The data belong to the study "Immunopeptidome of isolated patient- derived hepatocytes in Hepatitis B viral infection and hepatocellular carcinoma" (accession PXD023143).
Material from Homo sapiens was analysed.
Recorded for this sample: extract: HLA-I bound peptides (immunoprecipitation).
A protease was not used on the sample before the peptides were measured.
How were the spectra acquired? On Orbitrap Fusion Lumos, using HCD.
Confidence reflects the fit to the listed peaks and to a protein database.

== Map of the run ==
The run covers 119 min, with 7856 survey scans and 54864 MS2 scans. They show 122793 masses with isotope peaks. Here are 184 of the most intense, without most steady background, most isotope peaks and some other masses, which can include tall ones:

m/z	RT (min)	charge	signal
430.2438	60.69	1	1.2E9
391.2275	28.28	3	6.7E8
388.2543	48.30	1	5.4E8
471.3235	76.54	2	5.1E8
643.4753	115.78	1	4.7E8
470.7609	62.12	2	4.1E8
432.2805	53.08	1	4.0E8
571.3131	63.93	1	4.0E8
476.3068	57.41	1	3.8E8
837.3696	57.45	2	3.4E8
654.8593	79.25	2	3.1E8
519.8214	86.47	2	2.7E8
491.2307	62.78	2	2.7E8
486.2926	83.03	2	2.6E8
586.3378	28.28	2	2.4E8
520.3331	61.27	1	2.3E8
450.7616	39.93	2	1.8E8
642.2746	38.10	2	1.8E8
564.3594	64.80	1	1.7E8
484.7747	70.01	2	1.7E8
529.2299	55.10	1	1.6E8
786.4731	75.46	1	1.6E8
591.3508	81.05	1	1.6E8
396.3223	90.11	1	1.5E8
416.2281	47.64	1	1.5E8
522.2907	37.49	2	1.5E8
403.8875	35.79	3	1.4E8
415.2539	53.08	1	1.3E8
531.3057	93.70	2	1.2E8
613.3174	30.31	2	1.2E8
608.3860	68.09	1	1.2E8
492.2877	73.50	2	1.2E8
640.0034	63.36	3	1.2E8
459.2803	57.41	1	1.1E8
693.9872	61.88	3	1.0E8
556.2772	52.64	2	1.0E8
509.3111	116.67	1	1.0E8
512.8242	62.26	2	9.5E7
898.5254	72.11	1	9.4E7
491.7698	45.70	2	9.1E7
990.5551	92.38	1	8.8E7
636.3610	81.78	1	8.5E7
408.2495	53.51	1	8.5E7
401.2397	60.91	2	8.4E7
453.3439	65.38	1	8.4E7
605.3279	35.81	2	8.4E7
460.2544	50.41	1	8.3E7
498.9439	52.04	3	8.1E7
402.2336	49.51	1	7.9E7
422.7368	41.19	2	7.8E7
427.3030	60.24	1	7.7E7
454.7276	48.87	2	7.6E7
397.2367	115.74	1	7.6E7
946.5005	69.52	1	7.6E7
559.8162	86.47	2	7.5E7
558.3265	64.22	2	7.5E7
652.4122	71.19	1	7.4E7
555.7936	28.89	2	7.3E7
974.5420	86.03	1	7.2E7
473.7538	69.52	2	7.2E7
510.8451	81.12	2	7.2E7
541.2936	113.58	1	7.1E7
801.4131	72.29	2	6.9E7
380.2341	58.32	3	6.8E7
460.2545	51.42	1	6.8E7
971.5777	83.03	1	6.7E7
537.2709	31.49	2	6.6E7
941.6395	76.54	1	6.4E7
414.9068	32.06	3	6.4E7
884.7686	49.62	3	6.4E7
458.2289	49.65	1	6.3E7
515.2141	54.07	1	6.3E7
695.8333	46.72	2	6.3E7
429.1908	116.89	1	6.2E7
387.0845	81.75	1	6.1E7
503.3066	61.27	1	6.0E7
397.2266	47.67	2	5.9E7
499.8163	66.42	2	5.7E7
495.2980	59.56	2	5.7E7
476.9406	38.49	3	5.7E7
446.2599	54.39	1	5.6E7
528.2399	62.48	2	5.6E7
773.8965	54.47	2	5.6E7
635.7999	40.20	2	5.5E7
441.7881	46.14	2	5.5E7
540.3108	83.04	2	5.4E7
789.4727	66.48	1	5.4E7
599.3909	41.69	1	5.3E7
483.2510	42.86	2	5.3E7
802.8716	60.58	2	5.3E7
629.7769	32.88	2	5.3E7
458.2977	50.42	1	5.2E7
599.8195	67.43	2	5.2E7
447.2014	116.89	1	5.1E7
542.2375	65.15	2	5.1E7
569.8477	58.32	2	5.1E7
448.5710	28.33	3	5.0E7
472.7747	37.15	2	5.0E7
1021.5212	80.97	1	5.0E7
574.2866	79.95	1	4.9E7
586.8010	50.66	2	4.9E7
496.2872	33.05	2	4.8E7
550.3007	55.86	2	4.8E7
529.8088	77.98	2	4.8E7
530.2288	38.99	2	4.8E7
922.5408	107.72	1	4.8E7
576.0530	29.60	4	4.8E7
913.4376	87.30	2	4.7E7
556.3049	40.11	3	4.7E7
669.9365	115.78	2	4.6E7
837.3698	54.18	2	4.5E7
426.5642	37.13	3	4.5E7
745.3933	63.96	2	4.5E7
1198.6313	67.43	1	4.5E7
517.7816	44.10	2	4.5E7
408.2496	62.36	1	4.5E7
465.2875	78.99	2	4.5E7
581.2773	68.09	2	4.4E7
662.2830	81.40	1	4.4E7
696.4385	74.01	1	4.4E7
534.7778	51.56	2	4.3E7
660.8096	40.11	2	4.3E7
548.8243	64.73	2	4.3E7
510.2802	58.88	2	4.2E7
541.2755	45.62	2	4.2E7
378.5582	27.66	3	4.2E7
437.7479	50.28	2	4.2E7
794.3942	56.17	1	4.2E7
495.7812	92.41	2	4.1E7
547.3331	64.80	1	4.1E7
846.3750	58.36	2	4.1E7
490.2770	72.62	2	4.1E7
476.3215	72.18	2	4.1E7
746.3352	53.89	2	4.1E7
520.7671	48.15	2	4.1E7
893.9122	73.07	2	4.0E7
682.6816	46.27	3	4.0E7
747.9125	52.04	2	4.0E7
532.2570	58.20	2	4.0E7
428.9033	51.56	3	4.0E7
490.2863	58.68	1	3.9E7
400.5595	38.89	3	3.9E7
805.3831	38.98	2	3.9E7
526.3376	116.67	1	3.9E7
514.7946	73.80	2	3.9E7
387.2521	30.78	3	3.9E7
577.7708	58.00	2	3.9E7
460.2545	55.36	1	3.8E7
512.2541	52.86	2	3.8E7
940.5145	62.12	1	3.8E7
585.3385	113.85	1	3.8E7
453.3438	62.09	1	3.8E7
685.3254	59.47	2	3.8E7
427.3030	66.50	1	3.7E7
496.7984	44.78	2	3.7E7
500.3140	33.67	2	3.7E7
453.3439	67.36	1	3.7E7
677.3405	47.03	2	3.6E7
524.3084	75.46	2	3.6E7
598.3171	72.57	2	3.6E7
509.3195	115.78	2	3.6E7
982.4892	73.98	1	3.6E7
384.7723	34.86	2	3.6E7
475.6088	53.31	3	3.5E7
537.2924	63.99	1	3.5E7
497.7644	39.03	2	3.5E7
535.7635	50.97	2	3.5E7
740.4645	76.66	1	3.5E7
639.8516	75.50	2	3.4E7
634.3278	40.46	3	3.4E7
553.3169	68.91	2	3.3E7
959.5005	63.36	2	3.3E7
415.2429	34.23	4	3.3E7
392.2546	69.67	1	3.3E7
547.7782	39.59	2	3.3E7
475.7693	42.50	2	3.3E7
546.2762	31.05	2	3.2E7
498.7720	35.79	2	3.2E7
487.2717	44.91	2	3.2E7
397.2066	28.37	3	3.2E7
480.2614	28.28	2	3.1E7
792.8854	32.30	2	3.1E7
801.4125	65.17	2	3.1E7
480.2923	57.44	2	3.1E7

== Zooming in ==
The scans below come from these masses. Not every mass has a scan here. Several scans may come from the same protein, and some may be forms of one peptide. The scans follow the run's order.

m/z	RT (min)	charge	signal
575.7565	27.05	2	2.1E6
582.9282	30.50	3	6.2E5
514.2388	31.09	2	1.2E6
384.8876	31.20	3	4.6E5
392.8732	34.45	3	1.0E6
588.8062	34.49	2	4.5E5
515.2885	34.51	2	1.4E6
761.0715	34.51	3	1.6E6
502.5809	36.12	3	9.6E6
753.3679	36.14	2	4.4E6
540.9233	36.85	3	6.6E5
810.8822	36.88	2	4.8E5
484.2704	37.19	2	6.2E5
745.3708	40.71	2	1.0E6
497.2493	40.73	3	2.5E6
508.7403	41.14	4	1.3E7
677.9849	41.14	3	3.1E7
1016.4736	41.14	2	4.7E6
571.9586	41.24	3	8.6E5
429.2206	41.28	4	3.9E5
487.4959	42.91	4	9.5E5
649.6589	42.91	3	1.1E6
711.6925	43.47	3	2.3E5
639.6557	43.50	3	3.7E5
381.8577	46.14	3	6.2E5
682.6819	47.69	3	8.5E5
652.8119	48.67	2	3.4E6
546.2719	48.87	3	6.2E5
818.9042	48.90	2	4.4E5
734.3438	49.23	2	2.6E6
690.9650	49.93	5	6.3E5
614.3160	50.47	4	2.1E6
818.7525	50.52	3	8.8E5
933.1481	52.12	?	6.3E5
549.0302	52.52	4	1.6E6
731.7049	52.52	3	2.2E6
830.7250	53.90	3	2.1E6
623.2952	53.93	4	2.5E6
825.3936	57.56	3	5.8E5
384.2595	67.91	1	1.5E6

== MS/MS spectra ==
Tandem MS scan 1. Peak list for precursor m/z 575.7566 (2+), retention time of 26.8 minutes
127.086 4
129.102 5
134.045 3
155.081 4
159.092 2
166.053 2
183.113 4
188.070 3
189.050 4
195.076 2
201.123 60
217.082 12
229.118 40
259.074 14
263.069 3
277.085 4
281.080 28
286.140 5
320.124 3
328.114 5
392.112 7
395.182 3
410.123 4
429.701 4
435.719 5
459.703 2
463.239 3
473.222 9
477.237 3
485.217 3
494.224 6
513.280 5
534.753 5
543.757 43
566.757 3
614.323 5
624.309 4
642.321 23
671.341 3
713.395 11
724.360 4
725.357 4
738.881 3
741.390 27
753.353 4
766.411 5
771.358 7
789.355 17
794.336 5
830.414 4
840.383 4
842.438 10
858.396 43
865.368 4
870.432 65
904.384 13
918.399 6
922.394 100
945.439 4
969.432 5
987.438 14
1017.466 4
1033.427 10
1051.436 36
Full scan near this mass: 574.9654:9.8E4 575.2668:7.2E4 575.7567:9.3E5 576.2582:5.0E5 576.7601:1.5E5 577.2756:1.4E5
Candidates, best first: {"VEGAREVEM(+15.99)D": "99%"}
From: Carbamoyl-phosphate synthase [ammonia], mitochondrial (CPS1, P31327)
Annotated peaks:
- 134.045: y1
- 281.080: y2
- 410.123: y3
- 794.336: y6
- 865.368: y7
- 922.394: y8
- 1051.436: y9
- 229.118: b2
- 286.140: b3
- 513.280: b5
- 642.321: b6
- 741.390: b7
- 870.432: b8
- 435.719: b8^2+
- 1017.466: b9
- 217.082: y2-CH4SO
- 263.069: y2-H2O
- 392.112: y3-H2O
- 858.396: y8-CH4SO
- 904.384: y8-H2O
- 987.438: y9-CH4SO
- 1033.427: y9-H2O
- 624.309: b6-H2O
- 724.360: b7-NH3
- 201.123: a2
- 614.323: a6
- 713.395: a7
- 842.438: a8
- 543.757: precursor-CH4SO^2+
- 259.074: int(EM(+15.99)-H2O)
- 277.085: int(EM(+15.99))

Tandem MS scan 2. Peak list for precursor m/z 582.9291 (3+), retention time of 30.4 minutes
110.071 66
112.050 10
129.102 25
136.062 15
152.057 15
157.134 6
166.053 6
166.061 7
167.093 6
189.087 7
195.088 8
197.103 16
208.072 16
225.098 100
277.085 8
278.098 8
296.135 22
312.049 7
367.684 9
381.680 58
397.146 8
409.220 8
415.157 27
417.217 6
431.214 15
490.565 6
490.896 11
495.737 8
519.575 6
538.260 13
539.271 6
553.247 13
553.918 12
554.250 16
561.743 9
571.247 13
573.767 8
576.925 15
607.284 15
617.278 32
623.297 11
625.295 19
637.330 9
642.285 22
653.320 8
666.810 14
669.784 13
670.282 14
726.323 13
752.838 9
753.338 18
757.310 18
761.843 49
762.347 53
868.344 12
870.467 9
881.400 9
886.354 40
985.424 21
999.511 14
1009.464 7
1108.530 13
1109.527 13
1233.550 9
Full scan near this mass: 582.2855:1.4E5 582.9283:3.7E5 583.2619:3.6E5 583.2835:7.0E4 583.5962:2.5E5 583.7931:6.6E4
Candidates, best first: {"SHAISEHVEDAGVHSGD": "99%"}
From: Carbamoyl-phosphate synthase [ammonia], mitochondrial (CPS1, P31327)
Annotated peaks:
- 278.098: y3
- 415.157: y4
- 571.247: y6
- 642.285: y7
- 757.310: y8
- 886.354: y9
- 985.424: y10
- 561.743: y11^2+
- 669.784: y13^2+
- 726.323: y14^2+
- 761.843: y15^2+
- 553.918: y16^3+
- 225.098: b2
- 296.135: b3
- 409.220: b4
- 625.295: b6
- 762.347: b7
- 381.680: b7^2+
- 431.214: b8^2+
- 495.737: b9^2+
- 553.247: b10^2+
- 1233.550: b12
- 617.278: b12^2+
- 666.810: b13^2+
- 397.146: y4-H2O
- 868.344: y9-H2O
- 752.838: y15-H2O^2+
- 607.284: b6-H2O
- 197.103: a2
- 576.925: precursor-H2O^3+
- 110.071: imm H
- 554.250: y16^3+ M+1
- 670.282: y13^2+ M+1

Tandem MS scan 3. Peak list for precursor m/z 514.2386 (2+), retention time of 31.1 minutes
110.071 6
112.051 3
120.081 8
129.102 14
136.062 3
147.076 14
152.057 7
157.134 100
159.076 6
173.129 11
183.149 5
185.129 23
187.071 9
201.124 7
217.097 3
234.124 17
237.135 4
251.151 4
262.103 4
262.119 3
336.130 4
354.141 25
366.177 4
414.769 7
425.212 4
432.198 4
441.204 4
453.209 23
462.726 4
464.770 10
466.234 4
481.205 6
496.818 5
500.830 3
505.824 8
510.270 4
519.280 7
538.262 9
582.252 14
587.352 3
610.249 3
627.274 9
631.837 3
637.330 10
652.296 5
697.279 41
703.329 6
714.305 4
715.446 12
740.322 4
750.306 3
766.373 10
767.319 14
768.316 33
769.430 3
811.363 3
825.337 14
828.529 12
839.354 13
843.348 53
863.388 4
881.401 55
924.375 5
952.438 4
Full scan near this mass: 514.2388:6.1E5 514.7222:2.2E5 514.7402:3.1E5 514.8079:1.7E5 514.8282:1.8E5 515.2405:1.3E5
Candidates, best first: {"AISEHVEDAG": "99%"}
From: Carbamoyl-phosphate synthase [ammonia], mitochondrial (CPS1, P31327)
Annotated peaks:
- 147.076: y2
- 262.103: y3
- 627.274: y6
- 843.348: y8
- 185.129: b2
- 538.262: b5
- 637.330: b6
- 766.373: b7
- 881.401: b8
- 441.204: b8^2+
- 952.438: b9
- 825.337: y8-H2O
- 863.388: b8-H2O
- 432.198: b8-H2O^2+
- 157.134: a2
- 510.270: a5
- 159.076: int(DA-CO)
- 173.129: int(IS-CO)
- 187.071: int(DA)
- 201.124: int(IS)
- 237.135: int(HV)
- 336.130: int(SEH-H2O)
- 354.141: int(SEH)
- 366.177: int(EHV)
- 453.209: int(SEHV)
- 481.205: int(HVED)
- 110.071: imm H

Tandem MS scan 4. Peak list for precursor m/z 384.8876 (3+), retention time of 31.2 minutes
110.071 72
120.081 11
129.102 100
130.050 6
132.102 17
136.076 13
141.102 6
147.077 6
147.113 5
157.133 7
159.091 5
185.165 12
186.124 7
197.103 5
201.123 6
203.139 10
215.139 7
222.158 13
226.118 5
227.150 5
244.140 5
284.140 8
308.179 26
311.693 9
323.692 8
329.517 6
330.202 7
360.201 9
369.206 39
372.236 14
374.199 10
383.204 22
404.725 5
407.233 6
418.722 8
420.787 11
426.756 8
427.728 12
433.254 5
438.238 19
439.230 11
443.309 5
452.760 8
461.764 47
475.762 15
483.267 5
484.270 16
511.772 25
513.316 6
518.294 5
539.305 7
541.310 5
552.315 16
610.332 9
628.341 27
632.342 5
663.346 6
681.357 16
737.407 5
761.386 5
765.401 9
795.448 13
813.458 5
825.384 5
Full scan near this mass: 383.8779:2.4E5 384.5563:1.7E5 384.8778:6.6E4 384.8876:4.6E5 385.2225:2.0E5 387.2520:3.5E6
Candidates, best first: {"GKDGRVISHAI": "99%"}
From: Carbamoyl-phosphate synthase [ammonia], mitochondrial (CPS1, P31327)
Annotated peaks:
- 132.102: y1
- 203.139: y2
- 426.756: y8^2+
- 484.270: y9^2+
- 186.124: b2
- 813.458: b8
- 407.233: b8^2+
- 475.762: b9^2+
- 795.448: b8-H2O
- 110.071: imm H

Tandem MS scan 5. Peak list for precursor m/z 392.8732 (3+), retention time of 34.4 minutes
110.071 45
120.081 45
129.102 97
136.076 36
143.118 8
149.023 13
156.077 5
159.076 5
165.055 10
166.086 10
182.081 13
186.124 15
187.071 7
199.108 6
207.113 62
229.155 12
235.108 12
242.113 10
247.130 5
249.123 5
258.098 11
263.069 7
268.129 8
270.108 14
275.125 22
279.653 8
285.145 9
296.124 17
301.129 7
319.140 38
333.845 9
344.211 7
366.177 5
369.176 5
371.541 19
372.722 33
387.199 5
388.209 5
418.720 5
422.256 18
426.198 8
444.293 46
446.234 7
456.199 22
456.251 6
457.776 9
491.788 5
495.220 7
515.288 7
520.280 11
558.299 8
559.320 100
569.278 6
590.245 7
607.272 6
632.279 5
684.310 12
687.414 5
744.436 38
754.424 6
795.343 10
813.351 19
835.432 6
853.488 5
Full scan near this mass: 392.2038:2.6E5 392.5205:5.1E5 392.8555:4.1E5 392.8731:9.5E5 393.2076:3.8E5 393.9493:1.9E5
Candidates, best first: {"M(+15.99)DAVGKDGRVI": "99%"}
From: Carbamoyl-phosphate synthase [ammonia], mitochondrial (CPS1, P31327)
Annotated peaks:
- 444.293: y4
- 559.320: y5
- 687.414: y6
- 344.211: y6^2+
- 744.436: y7
- 372.722: y7^2+
- 422.256: y8^2+
- 457.776: y9^2+
- 515.288: y10^2+
- 263.069: b2
- 270.108: b3-CH4SO
- 369.176: b4-CH4SO
- 426.198: b5-CH4SO
- 371.541: precursor-CH4SO^3+
- 387.199: precursor-NH3^3+
Likely co-fragmented peptide: KSFEDIHHY (3+, m/z 392.52): y1 182.081, y2 319.140, y3 456.199, b5 607.272, y5 684.310, y6 813.351

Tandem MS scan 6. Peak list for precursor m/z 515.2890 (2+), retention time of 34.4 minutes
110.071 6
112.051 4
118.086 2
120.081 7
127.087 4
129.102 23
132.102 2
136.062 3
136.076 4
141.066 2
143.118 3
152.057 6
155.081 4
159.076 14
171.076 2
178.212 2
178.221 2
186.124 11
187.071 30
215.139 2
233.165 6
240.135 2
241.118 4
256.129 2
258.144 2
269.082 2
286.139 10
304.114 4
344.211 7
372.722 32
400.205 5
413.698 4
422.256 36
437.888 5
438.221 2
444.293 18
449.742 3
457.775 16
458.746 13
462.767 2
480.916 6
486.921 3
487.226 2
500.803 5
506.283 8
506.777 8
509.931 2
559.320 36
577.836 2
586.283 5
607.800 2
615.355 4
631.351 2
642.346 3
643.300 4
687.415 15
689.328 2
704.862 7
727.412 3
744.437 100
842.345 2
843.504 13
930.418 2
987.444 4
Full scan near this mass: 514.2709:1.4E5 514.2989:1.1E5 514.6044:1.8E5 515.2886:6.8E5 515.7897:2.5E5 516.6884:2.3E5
Compared with scan 5, this peptide measures about 147.03 Da lighter. The peaks in common include that scan's y4, y5, y6, y6^2+, y7, y7^2+, y8^2+ and y9^2+.
Candidates, best first: {"DAVGKDGRVI": "99%"}
From: Carbamoyl-phosphate synthase [ammonia], mitochondrial (CPS1, P31327)
Annotated peaks:
- 132.102: y1
- 444.293: y4
- 559.320: y5
- 687.415: y6
- 344.211: y6^2+
- 744.437: y7
- 372.722: y7^2+
- 843.504: y8
- 422.256: y8^2+
- 457.775: y9^2+
- 187.071: b2
- 286.139: b3
- 586.283: b6
- 643.300: b7
- 400.205: b8^2+
- 449.742: b9^2+
- 727.412: y7-NH3
- 159.076: a2
- 258.144: a3
- 506.283: precursor-H2O^2+
- 506.777: precursor-NH3^2+
- 186.124: int(GK)

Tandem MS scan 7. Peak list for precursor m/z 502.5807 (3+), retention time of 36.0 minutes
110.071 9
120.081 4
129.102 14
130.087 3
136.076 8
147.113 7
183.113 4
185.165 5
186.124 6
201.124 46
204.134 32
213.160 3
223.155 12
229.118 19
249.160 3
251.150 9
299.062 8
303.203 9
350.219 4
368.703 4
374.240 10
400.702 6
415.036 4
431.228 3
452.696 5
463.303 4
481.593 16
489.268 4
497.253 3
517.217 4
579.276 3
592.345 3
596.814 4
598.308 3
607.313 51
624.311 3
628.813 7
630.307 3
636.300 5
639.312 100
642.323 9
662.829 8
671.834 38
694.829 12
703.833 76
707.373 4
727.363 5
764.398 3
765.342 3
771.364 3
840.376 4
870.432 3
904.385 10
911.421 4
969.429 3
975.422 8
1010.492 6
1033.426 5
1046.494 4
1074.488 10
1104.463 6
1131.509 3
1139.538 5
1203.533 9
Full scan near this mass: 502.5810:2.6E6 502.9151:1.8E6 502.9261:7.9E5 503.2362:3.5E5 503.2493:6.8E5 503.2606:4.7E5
Relative to scan 1, the neutral mass is about 355.22 Da heavier. The peaks in common include scan 1's b2, b6 and b8. Shifted by that mass: scan 1's y1 to 489.268 (y5 here), y2 to 636.300 (y6 here), y3 to 765.342 (y7 here).
Candidates, best first: {"VEGAREVEM(+15.99)DAVGK": "99%"}
From: Carbamoyl-phosphate synthase [ammonia], mitochondrial (CPS1, P31327)
Annotated peaks:
- 147.113: y1
- 204.134: y2
- 303.203: y3
- 374.240: y4
- 489.268: y5
- 636.300: y6
- 765.342: y7
- 639.312: y12^2+
- 703.833: y13^2+
- 229.118: b2
- 642.323: b6
- 870.432: b8
- 1203.533: b11
- 129.102: y1-H2O
- 130.087: y1-NH3
- 186.124: y2-H2O
- 607.313: y12-CH4SO^2+
- 630.307: y12-H2O^2+
- 671.834: y13-CH4SO^2+
- 694.829: y13-H2O^2+
- 624.311: b6-H2O
- 1139.538: b11-CH4SO
- 201.124: a2
Likely co-fragmented peptide: HIVLEDGTKM(+15.99)KGY (3+, m/z 502.93): b2 251.150, b3 350.219, b4 463.303, b5 592.345, b6 707.373, b7 764.398

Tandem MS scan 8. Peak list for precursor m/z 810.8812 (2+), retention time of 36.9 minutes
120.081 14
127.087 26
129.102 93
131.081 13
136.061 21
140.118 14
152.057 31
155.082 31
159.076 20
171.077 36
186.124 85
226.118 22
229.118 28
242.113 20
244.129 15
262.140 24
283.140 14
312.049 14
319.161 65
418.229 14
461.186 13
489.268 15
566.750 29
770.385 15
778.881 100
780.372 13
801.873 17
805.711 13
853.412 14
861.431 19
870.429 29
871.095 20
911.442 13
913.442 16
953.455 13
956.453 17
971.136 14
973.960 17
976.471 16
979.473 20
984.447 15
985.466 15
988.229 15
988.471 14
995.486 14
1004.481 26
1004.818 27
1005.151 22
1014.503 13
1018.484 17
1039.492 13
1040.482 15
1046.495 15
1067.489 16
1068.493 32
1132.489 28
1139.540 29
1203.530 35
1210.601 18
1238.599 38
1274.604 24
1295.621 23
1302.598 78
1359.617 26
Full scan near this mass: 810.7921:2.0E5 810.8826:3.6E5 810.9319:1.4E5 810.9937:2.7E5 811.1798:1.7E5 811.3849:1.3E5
Relative to scan 7, this peptide measures about 115.03 Da heavier. Recurring here: that scan's b2, b8 and b11. Moved by the same mass: scan 7's y1 to 262.140 (y2 here), y2 to 319.161 (y3 here), y3 to 418.229 (y4 here), y4 to 489.268 (y5 here).
Candidates, best first: {"VEGAREVEM(+15.99)DAVGKD": "90%"}
From: Carbamoyl-phosphate synthase [ammonia], mitochondrial (CPS1, P31327)
Annotated peaks:
- 262.140: y2
- 319.161: y3
- 418.229: y4
- 489.268: y5
- 229.118: b2
- 870.429: b8
- 1132.489: b10
- 566.750: b10^2+
- 1203.530: b11
- 1302.598: b12
- 1359.617: b13
- 244.129: y2-H2O
- 1068.493: b10-CH4SO
- 1238.599: b12-CH4SO
- 1295.621: b13-CH4SO
- 1274.604: a12
- 778.881: precursor-CH4SO^2+
- 801.873: precursor-H2O^2+

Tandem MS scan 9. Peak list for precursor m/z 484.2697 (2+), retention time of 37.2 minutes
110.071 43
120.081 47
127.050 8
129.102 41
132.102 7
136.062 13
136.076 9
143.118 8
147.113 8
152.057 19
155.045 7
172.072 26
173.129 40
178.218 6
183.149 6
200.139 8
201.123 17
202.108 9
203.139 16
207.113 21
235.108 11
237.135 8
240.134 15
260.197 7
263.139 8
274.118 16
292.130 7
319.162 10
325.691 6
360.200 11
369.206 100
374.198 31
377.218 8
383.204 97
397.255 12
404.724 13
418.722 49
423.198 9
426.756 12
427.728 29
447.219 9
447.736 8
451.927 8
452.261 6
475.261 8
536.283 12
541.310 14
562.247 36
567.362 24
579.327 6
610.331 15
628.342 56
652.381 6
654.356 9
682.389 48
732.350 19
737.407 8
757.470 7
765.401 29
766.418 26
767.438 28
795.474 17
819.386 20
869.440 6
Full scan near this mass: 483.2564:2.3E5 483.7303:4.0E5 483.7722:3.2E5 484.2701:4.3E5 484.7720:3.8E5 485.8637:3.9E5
Against scan 4, the neutral mass is about 185.12 Da lighter. The peaks in common include scan 4's y1, y2 and y8^2+. Moved by the same mass, divided by the ion's charge: that scan's b8 to 628.342 (b6 here), b9^2+ to 383.204 (b7^2+ here).
Candidates, best first: {"DGRVISHAI": "99%"}
From: Carbamoyl-phosphate synthase [ammonia], mitochondrial (CPS1, P31327)
Annotated peaks:
- 132.102: y1
- 203.139: y2
- 426.756: y8^2+
- 541.310: b5
- 628.342: b6
- 765.401: b7
- 383.204: b7^2+
- 418.722: b8^2+
- 155.045: b2-H2O
- 610.331: b6-H2O
- 374.198: b7-H2O^2+
- 737.407: a7
- 475.261: precursor-H2O^2+
- 110.071: imm H

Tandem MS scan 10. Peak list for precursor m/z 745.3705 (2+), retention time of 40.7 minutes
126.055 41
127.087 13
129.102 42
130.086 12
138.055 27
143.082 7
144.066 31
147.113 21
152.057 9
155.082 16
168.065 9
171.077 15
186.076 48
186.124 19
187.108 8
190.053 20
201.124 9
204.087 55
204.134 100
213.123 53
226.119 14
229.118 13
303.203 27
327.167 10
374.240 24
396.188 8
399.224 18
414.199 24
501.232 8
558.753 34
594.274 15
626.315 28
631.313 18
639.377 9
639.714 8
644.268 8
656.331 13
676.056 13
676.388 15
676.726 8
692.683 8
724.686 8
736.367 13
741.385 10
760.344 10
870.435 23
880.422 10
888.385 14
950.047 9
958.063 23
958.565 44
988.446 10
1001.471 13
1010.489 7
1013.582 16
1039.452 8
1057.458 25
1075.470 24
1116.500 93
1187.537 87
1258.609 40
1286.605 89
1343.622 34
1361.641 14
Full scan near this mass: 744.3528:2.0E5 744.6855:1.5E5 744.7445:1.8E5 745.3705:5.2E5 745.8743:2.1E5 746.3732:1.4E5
Against scan 7, the neutral mass is about 15.99 Da lighter. Recurring here: that scan's b2, b8, y1, y2, y3 and y4. Shifted by that mass, divided by the ion's charge: that scan's b11 to 1187.537, y12^2+ to 631.313.
Candidates, best first: {"VEGAREVEMDAVGK": "99%"}
From: Carbamoyl-phosphate synthase [ammonia], mitochondrial (CPS1, P31327)
Annotated peaks:
- 147.113: y1
- 204.134: y2
- 303.203: y3
- 374.240: y4
- 631.313: y12^2+
- 229.118: b2
- 741.385: b7
- 870.435: b8
- 1001.471: b9
- 1116.500: b10
- 558.753: b10^2+
- 1187.537: b11
- 594.274: b11^2+
- 1286.605: b12
- 1343.622: b13
- 129.102: y1-H2O
- 130.086: y1-NH3
- 186.124: y2-H2O
- 187.108: y2-NH3
- 201.124: a2
- 1258.609: a12
- 736.367: precursor-H2O^2+

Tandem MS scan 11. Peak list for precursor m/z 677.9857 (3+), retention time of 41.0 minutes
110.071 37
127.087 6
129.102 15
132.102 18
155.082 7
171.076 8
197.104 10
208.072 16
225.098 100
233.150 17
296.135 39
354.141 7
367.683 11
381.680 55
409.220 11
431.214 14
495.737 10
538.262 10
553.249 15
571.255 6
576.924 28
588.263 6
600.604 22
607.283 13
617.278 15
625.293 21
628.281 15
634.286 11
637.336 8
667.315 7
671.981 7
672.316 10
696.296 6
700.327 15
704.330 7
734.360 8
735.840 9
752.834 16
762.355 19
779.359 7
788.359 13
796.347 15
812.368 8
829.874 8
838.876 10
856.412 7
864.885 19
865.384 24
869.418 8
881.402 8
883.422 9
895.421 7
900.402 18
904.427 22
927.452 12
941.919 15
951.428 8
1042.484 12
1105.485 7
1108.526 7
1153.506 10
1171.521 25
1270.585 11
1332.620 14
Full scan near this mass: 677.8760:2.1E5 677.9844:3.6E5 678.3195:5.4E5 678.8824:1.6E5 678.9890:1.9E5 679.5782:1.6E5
Compared with scan 2, the neutral mass is about 285.17 Da heavier. Shared peaks include scan 2's b4, b6, b7, b7^2+, b8^2+, b9^2+, b10^2+ and b12^2+. Shifted by that mass: scan 2's y4 to 700.327 (y7 here), y6 to 856.412 (y9 here), y7 to 927.452 (y10 here), y8 to 1042.484 (y11 here), y9 to 1171.521 (y12 here).
Candidates, best first: {"SHAISEHVEDAGVHSGDATL": "99%"}
From: Carbamoyl-phosphate synthase [ammonia], mitochondrial (CPS1, P31327)
Annotated peaks:
- 132.102: y1
- 233.150: y2
- 700.327: y7
- 856.412: y9
- 927.452: y10
- 1042.484: y11
- 1171.521: y12
- 1270.585: y13
- 704.330: y14^2+
- 812.368: y16^2+
- 904.427: y18^2+
- 225.098: b2
- 296.135: b3
- 409.220: b4
- 625.293: b6
- 762.355: b7
- 381.680: b7^2+
- 431.214: b8^2+
- 495.737: b9^2+
- 1105.485: b10
- 553.249: b10^2+
- 617.278: b12^2+
- 1332.620: b13
- 864.885: b17^2+
- 900.402: b18^2+
- 1153.506: y12-H2O
- 895.421: y18-H2O^2+
- 607.283: b6-H2O
- 941.919: b19-H2O^2+
- 197.104: a2
- 734.360: a7
- 671.981: precursor-H2O^3+
- 354.141: int(SEH)
- 110.071: imm H
- 672.316: precursor-H2O^3+ M+1
- 865.384: b17^2+ M+1

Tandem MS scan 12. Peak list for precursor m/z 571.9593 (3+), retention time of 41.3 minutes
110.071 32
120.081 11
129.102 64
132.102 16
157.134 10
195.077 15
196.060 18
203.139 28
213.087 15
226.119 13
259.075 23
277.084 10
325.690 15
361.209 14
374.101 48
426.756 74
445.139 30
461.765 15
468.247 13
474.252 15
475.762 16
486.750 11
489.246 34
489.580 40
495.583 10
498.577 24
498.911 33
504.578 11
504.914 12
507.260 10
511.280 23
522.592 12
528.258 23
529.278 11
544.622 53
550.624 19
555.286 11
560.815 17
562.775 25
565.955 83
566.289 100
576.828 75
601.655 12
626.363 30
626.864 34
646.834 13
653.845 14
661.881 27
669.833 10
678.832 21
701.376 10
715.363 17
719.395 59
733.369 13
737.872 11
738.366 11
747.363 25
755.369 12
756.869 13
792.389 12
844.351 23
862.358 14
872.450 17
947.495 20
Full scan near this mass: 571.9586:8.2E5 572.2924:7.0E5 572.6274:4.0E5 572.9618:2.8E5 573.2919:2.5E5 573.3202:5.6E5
Against scan 4, this peptide measures about 561.22 Da heavier. Recurring here: that scan's y1, y2 and y8^2+.
Candidates, best first: {"EM(+15.99)DAVGKDGRVISHAI": "90%"}
From: Carbamoyl-phosphate synthase [ammonia], mitochondrial (CPS1, P31327)
Annotated peaks:
- 132.102: y1
- 203.139: y2
- 426.756: y8^2+
- 576.828: y11^2+
- 626.363: y12^2+
- 661.881: y13^2+
- 719.395: y14^2+
- 277.084: b2
- 862.358: b8
- 213.087: b2-CH4SO
- 259.075: b2-H2O
- 374.101: b3-H2O
- 445.139: b4-H2O
- 844.351: b8-H2O
- 678.832: b13-H2O^2+
- 747.363: b14-H2O^2+
- 550.624: precursor-CH4SO^3+
- 565.955: precursor-H2O^3+
- 110.071: imm H
- 566.289: precursor-H2O^3+ M+1
- 626.864: y12^2+ M+1

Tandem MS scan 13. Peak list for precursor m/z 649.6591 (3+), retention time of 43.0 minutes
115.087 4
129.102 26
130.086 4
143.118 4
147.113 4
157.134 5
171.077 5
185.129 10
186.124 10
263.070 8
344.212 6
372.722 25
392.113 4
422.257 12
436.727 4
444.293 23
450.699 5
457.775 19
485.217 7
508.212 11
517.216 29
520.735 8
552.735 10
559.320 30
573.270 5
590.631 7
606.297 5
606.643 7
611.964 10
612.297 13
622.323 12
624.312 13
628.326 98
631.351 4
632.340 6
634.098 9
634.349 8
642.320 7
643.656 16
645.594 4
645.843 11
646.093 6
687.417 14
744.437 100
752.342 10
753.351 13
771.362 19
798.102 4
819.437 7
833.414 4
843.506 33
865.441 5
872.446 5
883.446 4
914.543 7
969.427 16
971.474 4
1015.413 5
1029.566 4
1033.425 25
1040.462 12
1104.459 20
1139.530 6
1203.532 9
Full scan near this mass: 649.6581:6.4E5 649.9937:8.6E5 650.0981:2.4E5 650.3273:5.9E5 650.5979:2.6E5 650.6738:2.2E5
Compared with scan 5, this peptide measures about 770.36 Da heavier. Shared peaks include that scan's y4, y5, y6, y6^2+, y7, y7^2+, y8^2+ and y9^2+. Shifted by that mass: scan 5's b2 to 1033.425 (b9 here).
Candidates, best first: {"EGAREVEM(+15.99)DAVGKDGRVI": "99%"}
From: Carbamoyl-phosphate synthase [ammonia], mitochondrial (CPS1, P31327)
Annotated peaks:
- 444.293: y4
- 559.320: y5
- 687.417: y6
- 344.212: y6^2+
- 744.437: y7
- 372.722: y7^2+
- 843.506: y8
- 422.257: y8^2+
- 914.543: y9
- 457.775: y9^2+
- 1029.566: y10
- 606.643: y17^3+
- 642.320: b6
- 771.362: b7
- 1033.425: b9
- 517.216: b9^2+
- 1104.459: b10
- 552.735: b10^2+
- 1203.532: b11
- 752.342: b14^2+
- 872.446: y16-NH3^2+
- 624.312: b6-H2O
- 753.351: b7-H2O
- 450.699: b8-H2O^2+
- 969.427: b9-CH4SO
- 1015.413: b9-H2O
- 508.212: b9-H2O^2+
- 1040.462: b10-CH4SO
- 1139.530: b11-CH4SO
- 628.326: precursor-CH4SO^3+
- 643.656: precursor-H2O^3+
- 186.124: int(GK)
- 263.070: int(M(+15.99)D)
- 392.113: int(EM(+15.99)D)

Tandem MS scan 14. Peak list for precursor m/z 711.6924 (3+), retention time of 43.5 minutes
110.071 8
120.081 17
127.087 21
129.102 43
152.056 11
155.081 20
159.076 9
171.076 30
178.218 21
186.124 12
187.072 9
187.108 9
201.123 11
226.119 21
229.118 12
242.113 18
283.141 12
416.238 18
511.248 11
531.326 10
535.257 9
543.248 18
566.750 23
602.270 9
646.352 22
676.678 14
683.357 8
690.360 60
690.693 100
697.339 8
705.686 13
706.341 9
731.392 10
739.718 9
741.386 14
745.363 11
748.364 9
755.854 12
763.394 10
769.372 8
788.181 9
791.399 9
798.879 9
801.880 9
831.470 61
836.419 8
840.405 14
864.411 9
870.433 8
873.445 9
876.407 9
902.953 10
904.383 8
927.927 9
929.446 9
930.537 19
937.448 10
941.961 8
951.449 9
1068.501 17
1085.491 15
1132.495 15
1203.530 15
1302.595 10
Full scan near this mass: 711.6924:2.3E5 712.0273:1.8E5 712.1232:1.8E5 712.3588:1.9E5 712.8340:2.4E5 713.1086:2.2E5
Relative to scan 8, this peptide measures about 512.31 Da heavier. Shared peaks include scan 8's b2, b8, b10, b10^2+, b11 and b12. Moved by the same mass: scan 8's y3 to 831.470 (y8 here), y4 to 930.537 (y9 here).
Candidates, best first: {"VEGAREVEM(+15.99)DAVGKDGRVIS": "90%"}
From: Carbamoyl-phosphate synthase [ammonia], mitochondrial (CPS1, P31327)
Annotated peaks:
- 531.326: y5
- 646.352: y6
- 831.470: y8
- 416.238: y8^2+
- 930.537: y9
- 229.118: b2
- 741.386: b7
- 870.433: b8
- 1132.495: b10
- 566.750: b10^2+
- 1203.530: b11
- 602.270: b11^2+
- 1302.595: b12
- 801.880: b15^2+
- 1068.501: b10-CH4SO
- 201.123: a2
- 690.360: precursor-CH4SO^3+
- 705.686: precursor-H2O^3+
- 690.693: precursor-CH4SO^3+ M+1

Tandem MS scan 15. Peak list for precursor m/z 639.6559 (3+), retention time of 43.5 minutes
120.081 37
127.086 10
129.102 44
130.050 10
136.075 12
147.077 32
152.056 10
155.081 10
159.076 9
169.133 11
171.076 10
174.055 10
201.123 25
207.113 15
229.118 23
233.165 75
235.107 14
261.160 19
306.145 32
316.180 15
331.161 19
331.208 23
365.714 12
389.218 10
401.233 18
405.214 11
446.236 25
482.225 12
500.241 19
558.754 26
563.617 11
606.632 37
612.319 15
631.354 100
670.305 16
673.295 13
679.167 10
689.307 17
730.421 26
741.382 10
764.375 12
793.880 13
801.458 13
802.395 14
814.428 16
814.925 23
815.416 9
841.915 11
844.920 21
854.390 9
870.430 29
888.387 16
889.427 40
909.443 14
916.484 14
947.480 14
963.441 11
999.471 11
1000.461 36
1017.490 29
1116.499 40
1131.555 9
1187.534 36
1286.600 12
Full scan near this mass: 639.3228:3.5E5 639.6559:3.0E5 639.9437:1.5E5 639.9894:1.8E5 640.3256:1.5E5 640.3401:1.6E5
Against scan 10, this peptide measures about 427.22 Da heavier. Recurring here: scan 10's b2, b7, b8, b10, b10^2+, b11 and b12. Moved by the same mass, divided by the ion's charge: scan 10's y2 to 631.354 (y6 here), y3 to 730.421 (y7 here), y4 to 801.458 (y8 here), y12^2+ to 844.920 (y16^2+ here).
Candidates, best first: {"VEGAREVEMDAVGKDGRV": "99%"}
From: Carbamoyl-phosphate synthase [ammonia], mitochondrial (CPS1, P31327)
Annotated peaks:
- 331.208: y3
- 446.236: y4
- 631.354: y6
- 316.180: y6^2+
- 730.421: y7
- 365.714: y7^2+
- 801.458: y8
- 401.233: y8^2+
- 916.484: y9
- 844.920: y16^2+
- 563.617: y16^3+
- 909.443: y17^2+
- 606.632: y17^3+
- 229.118: b2
- 741.382: b7
- 870.430: b8
- 1116.499: b10
- 558.754: b10^2+
- 1187.534: b11
- 1286.600: b12
- 793.880: b15^2+
- 201.123: a2

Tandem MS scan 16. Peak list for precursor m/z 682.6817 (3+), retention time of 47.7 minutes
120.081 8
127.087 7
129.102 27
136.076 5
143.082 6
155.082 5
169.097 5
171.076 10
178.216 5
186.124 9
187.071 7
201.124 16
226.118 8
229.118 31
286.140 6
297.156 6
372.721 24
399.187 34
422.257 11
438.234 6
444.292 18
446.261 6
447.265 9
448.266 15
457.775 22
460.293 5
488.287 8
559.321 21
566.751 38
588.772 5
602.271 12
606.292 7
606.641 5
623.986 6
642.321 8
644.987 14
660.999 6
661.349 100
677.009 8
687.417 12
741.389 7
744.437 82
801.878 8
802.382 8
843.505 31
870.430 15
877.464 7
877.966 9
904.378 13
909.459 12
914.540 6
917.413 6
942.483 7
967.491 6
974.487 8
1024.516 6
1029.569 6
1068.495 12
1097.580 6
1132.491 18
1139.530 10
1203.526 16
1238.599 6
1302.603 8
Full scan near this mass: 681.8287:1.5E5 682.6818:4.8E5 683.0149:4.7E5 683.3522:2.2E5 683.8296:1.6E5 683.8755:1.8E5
Compared with scan 14, this peptide measures about 87.03 Da lighter. Recurring here: that scan's b7, b8, b10, b10^2+, b11, b11^2+, b12 and b15^2+. Moved by the same mass, divided by the ion's charge: scan 14's y5 to 444.292 (y4 here), y6 to 559.321 (y5 here), y8 to 744.437 (y7 here), y8^2+ to 372.721 (y7^2+ here), y9 to 843.505 (y8 here).
Candidates, best first: {"VEGAREVEM(+15.99)DAVGKDGRVI": "99%"}
From: Carbamoyl-phosphate synthase [ammonia], mitochondrial (CPS1, P31327)
Annotated peaks:
- 444.292: y4
- 559.321: y5
- 687.417: y6
- 744.437: y7
- 372.721: y7^2+
- 843.505: y8
- 422.257: y8^2+
- 914.540: y9
- 457.775: y9^2+
- 1029.569: y10
- 909.459: y17^2+
- 606.641: y17^3+
- 229.118: b2
- 286.140: b3
- 642.321: b6
- 741.389: b7
- 870.430: b8
- 1132.491: b10
- 566.751: b10^2+
- 1203.526: b11
- 602.271: b11^2+
- 1302.603: b12
- 801.878: b15^2+
- 877.464: y17-CH4SO^2+
- 1068.495: b10-CH4SO
- 1139.530: b11-CH4SO
- 1238.599: b12-CH4SO
- 201.124: a2
- 661.349: precursor-CH4SO^3+
- 677.009: precursor-NH3^3+
- 186.124: int(GK)
- 187.071: int(EG)
- 802.382: b15^2+ M+1
- 877.966: y17-CH4SO^2+ M+1

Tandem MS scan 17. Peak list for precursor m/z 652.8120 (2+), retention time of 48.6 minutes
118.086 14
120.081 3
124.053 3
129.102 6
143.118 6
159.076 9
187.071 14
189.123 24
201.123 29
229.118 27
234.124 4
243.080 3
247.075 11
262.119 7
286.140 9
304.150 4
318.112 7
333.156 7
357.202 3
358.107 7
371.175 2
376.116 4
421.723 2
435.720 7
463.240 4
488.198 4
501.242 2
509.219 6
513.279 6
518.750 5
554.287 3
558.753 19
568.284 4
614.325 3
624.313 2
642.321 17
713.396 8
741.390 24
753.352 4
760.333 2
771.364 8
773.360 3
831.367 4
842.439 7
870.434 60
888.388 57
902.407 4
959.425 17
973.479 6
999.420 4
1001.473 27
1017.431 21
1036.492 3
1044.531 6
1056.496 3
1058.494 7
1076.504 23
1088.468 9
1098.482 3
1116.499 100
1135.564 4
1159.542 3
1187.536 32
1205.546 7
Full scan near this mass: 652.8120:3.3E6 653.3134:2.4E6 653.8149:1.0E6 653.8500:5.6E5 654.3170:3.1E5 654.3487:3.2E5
Against scan 10, the neutral mass is about 185.12 Da lighter. Shared peaks include that scan's b2, b7, b8, b9, b10, b10^2+ and b11. Moved by the same mass: scan 10's y3 to 118.086 (y1 here), y4 to 189.123 (y2 here).
Candidates, best first: {"VEGAREVEMDAV": "99%"}
From: Carbamoyl-phosphate synthase [ammonia], mitochondrial (CPS1, P31327)
Annotated peaks:
- 118.086: y1
- 189.123: y2
- 304.150: y3
- 1076.504: y10
- 1205.546: y11
- 229.118: b2
- 286.140: b3
- 513.279: b5
- 642.321: b6
- 741.390: b7
- 870.434: b8
- 435.720: b8^2+
- 1001.473: b9
- 501.242: b9^2+
- 1116.499: b10
- 558.753: b10^2+
- 1187.536: b11
- 1058.494: y10-H2O
- 624.313: b6-H2O
- 1098.482: b10-H2O
- 201.123: a2
- 614.325: a6
- 713.396: a7
- 842.439: a8
- 973.479: a9
- 1159.542: a11
- 159.076: int(EG-CO)
- 187.071: int(EG)
- 247.075: int(MD)
- 318.112: int(MDA)
- 358.107: int(EMD-H2O)
- 376.116: int(EMD)

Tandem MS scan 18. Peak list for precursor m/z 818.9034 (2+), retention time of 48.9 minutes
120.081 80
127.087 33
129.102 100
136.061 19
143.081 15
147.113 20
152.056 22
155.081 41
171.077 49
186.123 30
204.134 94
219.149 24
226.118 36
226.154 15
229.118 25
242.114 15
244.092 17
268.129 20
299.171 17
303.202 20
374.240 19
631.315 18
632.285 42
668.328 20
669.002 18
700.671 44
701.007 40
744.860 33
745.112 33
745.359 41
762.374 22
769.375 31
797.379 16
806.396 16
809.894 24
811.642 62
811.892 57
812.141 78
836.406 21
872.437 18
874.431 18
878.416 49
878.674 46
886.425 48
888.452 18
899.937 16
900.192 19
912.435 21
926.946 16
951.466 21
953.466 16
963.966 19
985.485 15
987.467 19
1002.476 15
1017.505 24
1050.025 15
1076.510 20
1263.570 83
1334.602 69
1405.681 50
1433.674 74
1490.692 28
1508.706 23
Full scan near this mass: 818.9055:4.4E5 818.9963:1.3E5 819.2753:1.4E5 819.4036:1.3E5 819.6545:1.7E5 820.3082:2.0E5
Against scan 10, the neutral mass is about 147.07 Da heavier. Recurring here: that scan's y1, y2, y3, y4 and y12^2+. Moved by the same mass, divided by the ion's charge: scan 10's b7 to 888.452 (b8 here), b8 to 1017.505 (b9 here), b10 to 1263.570 (b11 here), b10^2+ to 632.285 (b11^2+ here), b11 to 1334.602 (b12 here).
Candidates, best first: {"FVEGAREVEMDAVGK": "99%"}
From: Carbamoyl-phosphate synthase [ammonia], mitochondrial (CPS1, P31327)
Annotated peaks:
- 147.113: y1
- 204.134: y2
- 303.202: y3
- 374.240: y4
- 631.315: y12^2+
- 888.452: b8
- 1017.505: b9
- 1263.570: b11
- 632.285: b11^2+
- 1334.602: b12
- 1433.674: b13
- 1490.692: b14
- 129.102: y1-H2O
- 186.123: y2-H2O
- 219.149: a2
- 1405.681: a13
- 809.894: precursor-H2O^2+
- 120.081: imm F

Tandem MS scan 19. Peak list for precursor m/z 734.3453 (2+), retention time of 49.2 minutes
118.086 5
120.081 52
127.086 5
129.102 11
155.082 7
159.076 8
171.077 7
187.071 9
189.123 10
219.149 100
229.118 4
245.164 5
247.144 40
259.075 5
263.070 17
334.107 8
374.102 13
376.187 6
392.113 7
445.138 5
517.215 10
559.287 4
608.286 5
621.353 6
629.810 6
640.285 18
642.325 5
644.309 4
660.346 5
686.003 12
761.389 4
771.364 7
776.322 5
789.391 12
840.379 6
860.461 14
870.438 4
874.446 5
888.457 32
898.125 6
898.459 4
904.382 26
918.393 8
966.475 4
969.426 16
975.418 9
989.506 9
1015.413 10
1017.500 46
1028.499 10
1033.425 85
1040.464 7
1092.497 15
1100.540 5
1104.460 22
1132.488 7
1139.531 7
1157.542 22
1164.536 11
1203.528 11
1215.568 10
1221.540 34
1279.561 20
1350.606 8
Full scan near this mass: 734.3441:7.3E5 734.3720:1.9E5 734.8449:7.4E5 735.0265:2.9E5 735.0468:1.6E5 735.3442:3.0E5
Against scan 17, the neutral mass is about 163.07 Da heavier. Recurring here: scan 17's y1 and y2. Shifted by that mass, divided by the ion's charge: scan 17's b9 to 1164.536 (b10 here), b10 to 1279.561 (b11 here), b10^2+ to 640.285 (b11^2+ here), b11 to 1350.606 (b12 here).
Candidates, best first: {"FVEGAREVEM(+15.99)DAV": "99%"}
From: Carbamoyl-phosphate synthase [ammonia], mitochondrial (CPS1, P31327)
Annotated peaks:
- 118.086: y1
- 189.123: y2
- 1092.497: y10
- 1221.540: y11
- 247.144: b2
- 376.187: b3
- 660.346: b6
- 789.391: b7
- 888.457: b8
- 1017.500: b9
- 1164.536: b10
- 1279.561: b11
- 640.285: b11^2+
- 1350.606: b12
- 1028.499: y10-CH4SO
- 1157.542: y11-CH4SO
- 1203.528: y11-H2O
- 1100.540: b10-CH4SO
- 1215.568: b11-CH4SO
- 219.149: a2
- 761.389: a7
- 860.461: a8
- 989.506: a9
- 159.076: int(EG-CO)
- 187.071: int(EG)
- 229.118: int(VE)
- 263.070: int(M(+15.99)D)
- 334.107: int(M(+15.99)DA)
- 374.102: int(EM(+15.99)D-H2O)
- 392.113: int(EM(+15.99)D)
- 120.081: imm F

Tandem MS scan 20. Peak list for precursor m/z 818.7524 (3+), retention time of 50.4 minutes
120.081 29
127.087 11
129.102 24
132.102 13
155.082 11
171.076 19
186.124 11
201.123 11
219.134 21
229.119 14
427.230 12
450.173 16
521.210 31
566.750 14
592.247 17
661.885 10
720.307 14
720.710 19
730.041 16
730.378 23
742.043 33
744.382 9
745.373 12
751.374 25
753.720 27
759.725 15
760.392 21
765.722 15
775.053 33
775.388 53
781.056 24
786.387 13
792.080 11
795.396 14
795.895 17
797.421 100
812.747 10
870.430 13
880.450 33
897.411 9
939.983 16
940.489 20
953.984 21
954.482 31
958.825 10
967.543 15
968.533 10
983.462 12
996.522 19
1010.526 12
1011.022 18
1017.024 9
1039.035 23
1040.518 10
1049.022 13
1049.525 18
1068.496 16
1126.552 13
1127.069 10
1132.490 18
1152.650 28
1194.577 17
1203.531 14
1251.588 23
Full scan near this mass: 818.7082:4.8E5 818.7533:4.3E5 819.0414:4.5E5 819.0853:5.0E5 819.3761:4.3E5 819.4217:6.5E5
Compared with scan 14, this peptide measures about 321.18 Da heavier. Recurring here: scan 14's b2, b8, b10, b10^2+ and b11. Shifted by that mass: that scan's y6 to 967.543 (y9 here), y8 to 1152.650 (y11 here).
Candidates, best first: {"VEGAREVEM(+15.99)DAVGKDGRVISHAI": "90%"}
From: Carbamoyl-phosphate synthase [ammonia], mitochondrial (CPS1, P31327)
Annotated peaks:
- 132.102: y1
- 427.230: y4
- 967.543: y9
- 1152.650: y11
- 661.885: y13^2+
- 229.119: b2
- 870.430: b8
- 1132.490: b10
- 566.750: b10^2+
- 1203.531: b11
- 1126.552: b21^2+
- 1068.496: b10-CH4SO
- 1049.022: b20-H2O^2+
- 201.123: a2
- 797.421: precursor-CH4SO^3+
- 812.747: precursor-H2O^3+
- 1049.525: b20-H2O^2+ M+1

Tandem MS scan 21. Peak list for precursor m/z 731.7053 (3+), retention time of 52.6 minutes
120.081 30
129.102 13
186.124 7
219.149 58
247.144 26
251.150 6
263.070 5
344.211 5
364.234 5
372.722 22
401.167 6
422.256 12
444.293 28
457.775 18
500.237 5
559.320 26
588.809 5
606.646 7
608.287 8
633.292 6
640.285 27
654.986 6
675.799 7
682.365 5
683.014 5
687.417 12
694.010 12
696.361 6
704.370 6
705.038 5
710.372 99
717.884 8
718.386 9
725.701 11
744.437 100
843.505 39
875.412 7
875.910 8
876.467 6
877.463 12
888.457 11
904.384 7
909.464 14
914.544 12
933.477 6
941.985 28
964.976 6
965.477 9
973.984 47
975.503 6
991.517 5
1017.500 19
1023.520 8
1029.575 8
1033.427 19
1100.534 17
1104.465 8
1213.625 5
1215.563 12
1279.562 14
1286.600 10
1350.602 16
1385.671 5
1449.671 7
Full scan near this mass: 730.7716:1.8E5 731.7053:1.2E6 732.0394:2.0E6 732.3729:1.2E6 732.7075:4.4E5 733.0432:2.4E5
Compared with scan 16, this peptide measures about 147.07 Da heavier. Shared peaks include scan 16's y7^2+, y8, y8^2+, y9, y9^2+, y10, y17^2+ and y17^3+. Moved by the same mass, divided by the ion's charge: that scan's b7 to 888.457 (b8 here), b8 to 1017.500 (b9 here), b10 to 1279.562 (b11 here), b10^2+ to 640.285 (b11^2+ here), b11 to 1350.602 (b12 here).
Candidates, best first: {"FVEGAREVEM(+15.99)DAVGKDGRVI": "99%"}
From: Carbamoyl-phosphate synthase [ammonia], mitochondrial (CPS1, P31327)
Annotated peaks:
- 444.293: y4
- 559.320: y5
- 687.417: y6
- 344.211: y6^2+
- 744.437: y7
- 372.722: y7^2+
- 843.505: y8
- 422.256: y8^2+
- 914.544: y9
- 457.775: y9^2+
- 1029.575: y10
- 588.809: y11^2+
- 909.464: y17^2+
- 606.646: y17^3+
- 973.984: y18^2+
- 1023.520: y19^2+
- 247.144: b2
- 888.457: b8
- 1017.500: b9
- 1279.562: b11
- 640.285: b11^2+
- 1350.602: b12
- 675.799: b12^2+
- 1449.671: b13
- 875.412: b16^2+
- 877.463: y17-CH4SO^2+
- 941.985: y18-CH4SO^2+
- 964.976: y18-H2O^2+
- 965.477: y18-NH3^2+
- 991.517: y19-CH4SO^2+
- 1100.534: b10-CH4SO
- 1215.563: b11-CH4SO
- 1286.600: b12-CH4SO
- 1385.671: b13-CH4SO
- 219.149: a2
- 710.372: precursor-CH4SO^3+
- 725.701: precursor-H2O^3+
- 186.124: int(GK)
- 263.070: int(M(+15.99)D)
- 120.081: imm F
- 875.910: b16^2+ M+1

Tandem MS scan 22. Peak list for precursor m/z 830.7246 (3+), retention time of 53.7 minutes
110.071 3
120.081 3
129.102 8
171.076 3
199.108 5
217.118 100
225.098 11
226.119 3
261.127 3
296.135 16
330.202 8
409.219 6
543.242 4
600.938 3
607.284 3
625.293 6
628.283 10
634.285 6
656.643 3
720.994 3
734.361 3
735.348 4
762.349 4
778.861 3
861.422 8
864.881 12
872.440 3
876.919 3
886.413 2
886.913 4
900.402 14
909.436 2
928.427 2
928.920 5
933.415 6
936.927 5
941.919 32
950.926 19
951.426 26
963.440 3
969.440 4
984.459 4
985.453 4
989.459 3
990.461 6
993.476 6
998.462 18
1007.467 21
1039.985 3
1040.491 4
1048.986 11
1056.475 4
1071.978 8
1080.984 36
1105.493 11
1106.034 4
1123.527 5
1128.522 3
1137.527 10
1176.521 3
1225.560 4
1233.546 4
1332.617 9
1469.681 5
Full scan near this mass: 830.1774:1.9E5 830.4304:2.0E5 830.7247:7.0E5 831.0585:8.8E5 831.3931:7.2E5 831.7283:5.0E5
Compared with scan 11, the neutral mass is about 458.22 Da heavier. Recurring here: that scan's b3, b4, b6, b7, b10, b13, b17^2+ and b18^2+.
Candidates, best first: {"SHAISEHVEDAGVHSGDATLM(+15.99)LPT": "99%"}
From: Carbamoyl-phosphate synthase [ammonia], mitochondrial (CPS1, P31327)
Annotated peaks:
- 217.118: y2
- 330.202: y3
- 225.098: b2
- 296.135: b3
- 409.219: b4
- 625.293: b6
- 762.349: b7
- 861.422: b8
- 990.461: b9
- 1105.493: b10
- 1176.521: b11
- 1233.546: b12
- 1332.617: b13
- 1469.681: b14
- 735.348: b14^2+
- 778.861: b15^2+
- 864.881: b17^2+
- 900.402: b18^2+
- 950.926: b19^2+
- 1007.467: b20^2+
- 1080.984: b21^2+
- 1137.527: b22^2+
- 199.108: y2-H2O
- 607.284: b6-H2O
- 941.919: b19-H2O^2+
- 998.462: b20-H2O^2+
- 1071.978: b21-H2O^2+
- 1128.522: b22-H2O^2+
- 734.361: a7
- 261.127: int(LM(+15.99))
- 110.071: imm H
- 951.426: b19^2+ M+1

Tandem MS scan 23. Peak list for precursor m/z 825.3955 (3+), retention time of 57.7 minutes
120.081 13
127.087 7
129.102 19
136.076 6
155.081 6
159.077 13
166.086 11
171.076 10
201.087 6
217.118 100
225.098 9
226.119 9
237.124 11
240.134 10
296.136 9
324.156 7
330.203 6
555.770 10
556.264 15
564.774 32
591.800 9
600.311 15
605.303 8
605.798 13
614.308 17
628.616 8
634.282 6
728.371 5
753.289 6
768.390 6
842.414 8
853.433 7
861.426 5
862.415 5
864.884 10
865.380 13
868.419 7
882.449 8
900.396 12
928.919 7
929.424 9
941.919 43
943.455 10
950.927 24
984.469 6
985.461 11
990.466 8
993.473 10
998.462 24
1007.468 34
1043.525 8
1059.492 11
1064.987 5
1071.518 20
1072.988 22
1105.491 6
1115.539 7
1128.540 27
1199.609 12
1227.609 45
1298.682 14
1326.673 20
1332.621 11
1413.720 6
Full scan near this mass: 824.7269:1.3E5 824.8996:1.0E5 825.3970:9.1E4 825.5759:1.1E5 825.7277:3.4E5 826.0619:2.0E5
Compared with scan 22, this peptide measures about 15.99 Da lighter. Recurring here: scan 22's b10, b13, b17^2+, b18^2+, b19^2+, b20^2+, y2 and y3. Shifted by that mass, divided by the ion's charge: scan 22's b21^2+ to 1072.988.
Candidates, best first: {"SHAISEHVEDAGVHSGDATLMLPT": "99%"}
From: Carbamoyl-phosphate synthase [ammonia], mitochondrial (CPS1, P31327)
Annotated peaks:
- 217.118: y2
- 330.203: y3
- 225.098: b2
- 296.136: b3
- 861.426: b8
- 990.466: b9
- 1105.491: b10
- 1332.621: b13
- 864.884: b17^2+
- 900.396: b18^2+
- 950.927: b19^2+
- 1007.468: b20^2+
- 1072.988: b21^2+
- 941.919: b19-H2O^2+
- 998.462: b20-H2O^2+
- 865.380: b17^2+ M+1
Likely co-fragmented peptide: AENGRLSNTQGVVSAF (2+, m/z 825.42): y1 166.086, b2 201.087, y2 237.124, y3 324.156, b7 728.371, b8 842.414, b9 943.455, b10 1071.518, b11 1128.540, b12 1227.609, b13 1326.673

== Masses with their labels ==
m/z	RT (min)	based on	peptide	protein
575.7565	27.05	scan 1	VEGAREVEM(+15.99)D	CPS1
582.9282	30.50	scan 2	SHAISEHVEDAGVHSGD	CPS1
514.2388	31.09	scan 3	AISEHVEDAG	CPS1
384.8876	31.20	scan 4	GKDGRVISHAI	CPS1
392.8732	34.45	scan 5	M(+15.99)DAVGKDGRVI	CPS1
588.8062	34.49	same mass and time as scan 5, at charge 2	M(+15.99)DAVGKDGRVI	CPS1
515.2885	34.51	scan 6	DAVGKDGRVI	CPS1
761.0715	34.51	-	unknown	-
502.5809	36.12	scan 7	VEGAREVEM(+15.99)DAVGK	CPS1
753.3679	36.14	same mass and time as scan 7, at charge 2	VEGAREVEM(+15.99)DAVGK	CPS1
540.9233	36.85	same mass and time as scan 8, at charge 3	VEGAREVEM(+15.99)DAVGKD	CPS1
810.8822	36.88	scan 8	VEGAREVEM(+15.99)DAVGKD	CPS1
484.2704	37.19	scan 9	DGRVISHAI	CPS1
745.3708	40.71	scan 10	VEGAREVEMDAVGK	CPS1
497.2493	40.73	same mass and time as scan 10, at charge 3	VEGAREVEMDAVGK	CPS1
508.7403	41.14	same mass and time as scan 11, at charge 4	SHAISEHVEDAGVHSGDATL	CPS1
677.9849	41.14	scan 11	SHAISEHVEDAGVHSGDATL	CPS1
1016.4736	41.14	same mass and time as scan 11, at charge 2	SHAISEHVEDAGVHSGDATL	CPS1
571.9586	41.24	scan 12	EM(+15.99)DAVGKDGRVISHAI	CPS1
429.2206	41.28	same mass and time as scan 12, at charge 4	EM(+15.99)DAVGKDGRVISHAI	CPS1
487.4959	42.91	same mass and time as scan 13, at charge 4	EGAREVEM(+15.99)DAVGKDGRVI	CPS1
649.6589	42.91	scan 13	EGAREVEM(+15.99)DAVGKDGRVI	CPS1
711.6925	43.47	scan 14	VEGAREVEM(+15.99)DAVGKDGRVIS	CPS1
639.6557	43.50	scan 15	VEGAREVEMDAVGKDGRV	CPS1
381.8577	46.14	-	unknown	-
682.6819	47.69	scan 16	VEGAREVEM(+15.99)DAVGKDGRVI	CPS1
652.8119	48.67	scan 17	VEGAREVEMDAV	CPS1
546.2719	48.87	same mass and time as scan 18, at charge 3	FVEGAREVEMDAVGK	CPS1
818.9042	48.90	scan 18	FVEGAREVEMDAVGK	CPS1
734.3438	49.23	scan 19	FVEGAREVEM(+15.99)DAV	CPS1
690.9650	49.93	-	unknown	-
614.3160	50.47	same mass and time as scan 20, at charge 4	VEGAREVEM(+15.99)DAVGKDGRVISHAI	CPS1
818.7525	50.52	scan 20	VEGAREVEM(+15.99)DAVGKDGRVISHAI	CPS1
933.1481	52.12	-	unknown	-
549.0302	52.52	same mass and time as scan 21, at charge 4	FVEGAREVEM(+15.99)DAVGKDGRVI	CPS1
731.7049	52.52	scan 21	FVEGAREVEM(+15.99)DAVGKDGRVI	CPS1
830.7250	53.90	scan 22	SHAISEHVEDAGVHSGDATLM(+15.99)LPT	CPS1
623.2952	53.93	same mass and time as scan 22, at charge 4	SHAISEHVEDAGVHSGDATLM(+15.99)LPT	CPS1
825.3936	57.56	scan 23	SHAISEHVEDAGVHSGDATLMLPT	CPS1
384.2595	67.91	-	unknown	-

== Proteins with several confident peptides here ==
- Scans 1, 2, 3, 4, 5, 6, 7, 8, 9, 10, 11, 12, 13, 14, 15, 16, 17, 18, 19, 20, 21, 22 and 23: 21 peptides of Carbamoyl-phosphate synthase [ammonia], mitochondrial (CPS1, P31327). These scans cover residues 1169-1212 of its 1500 residues.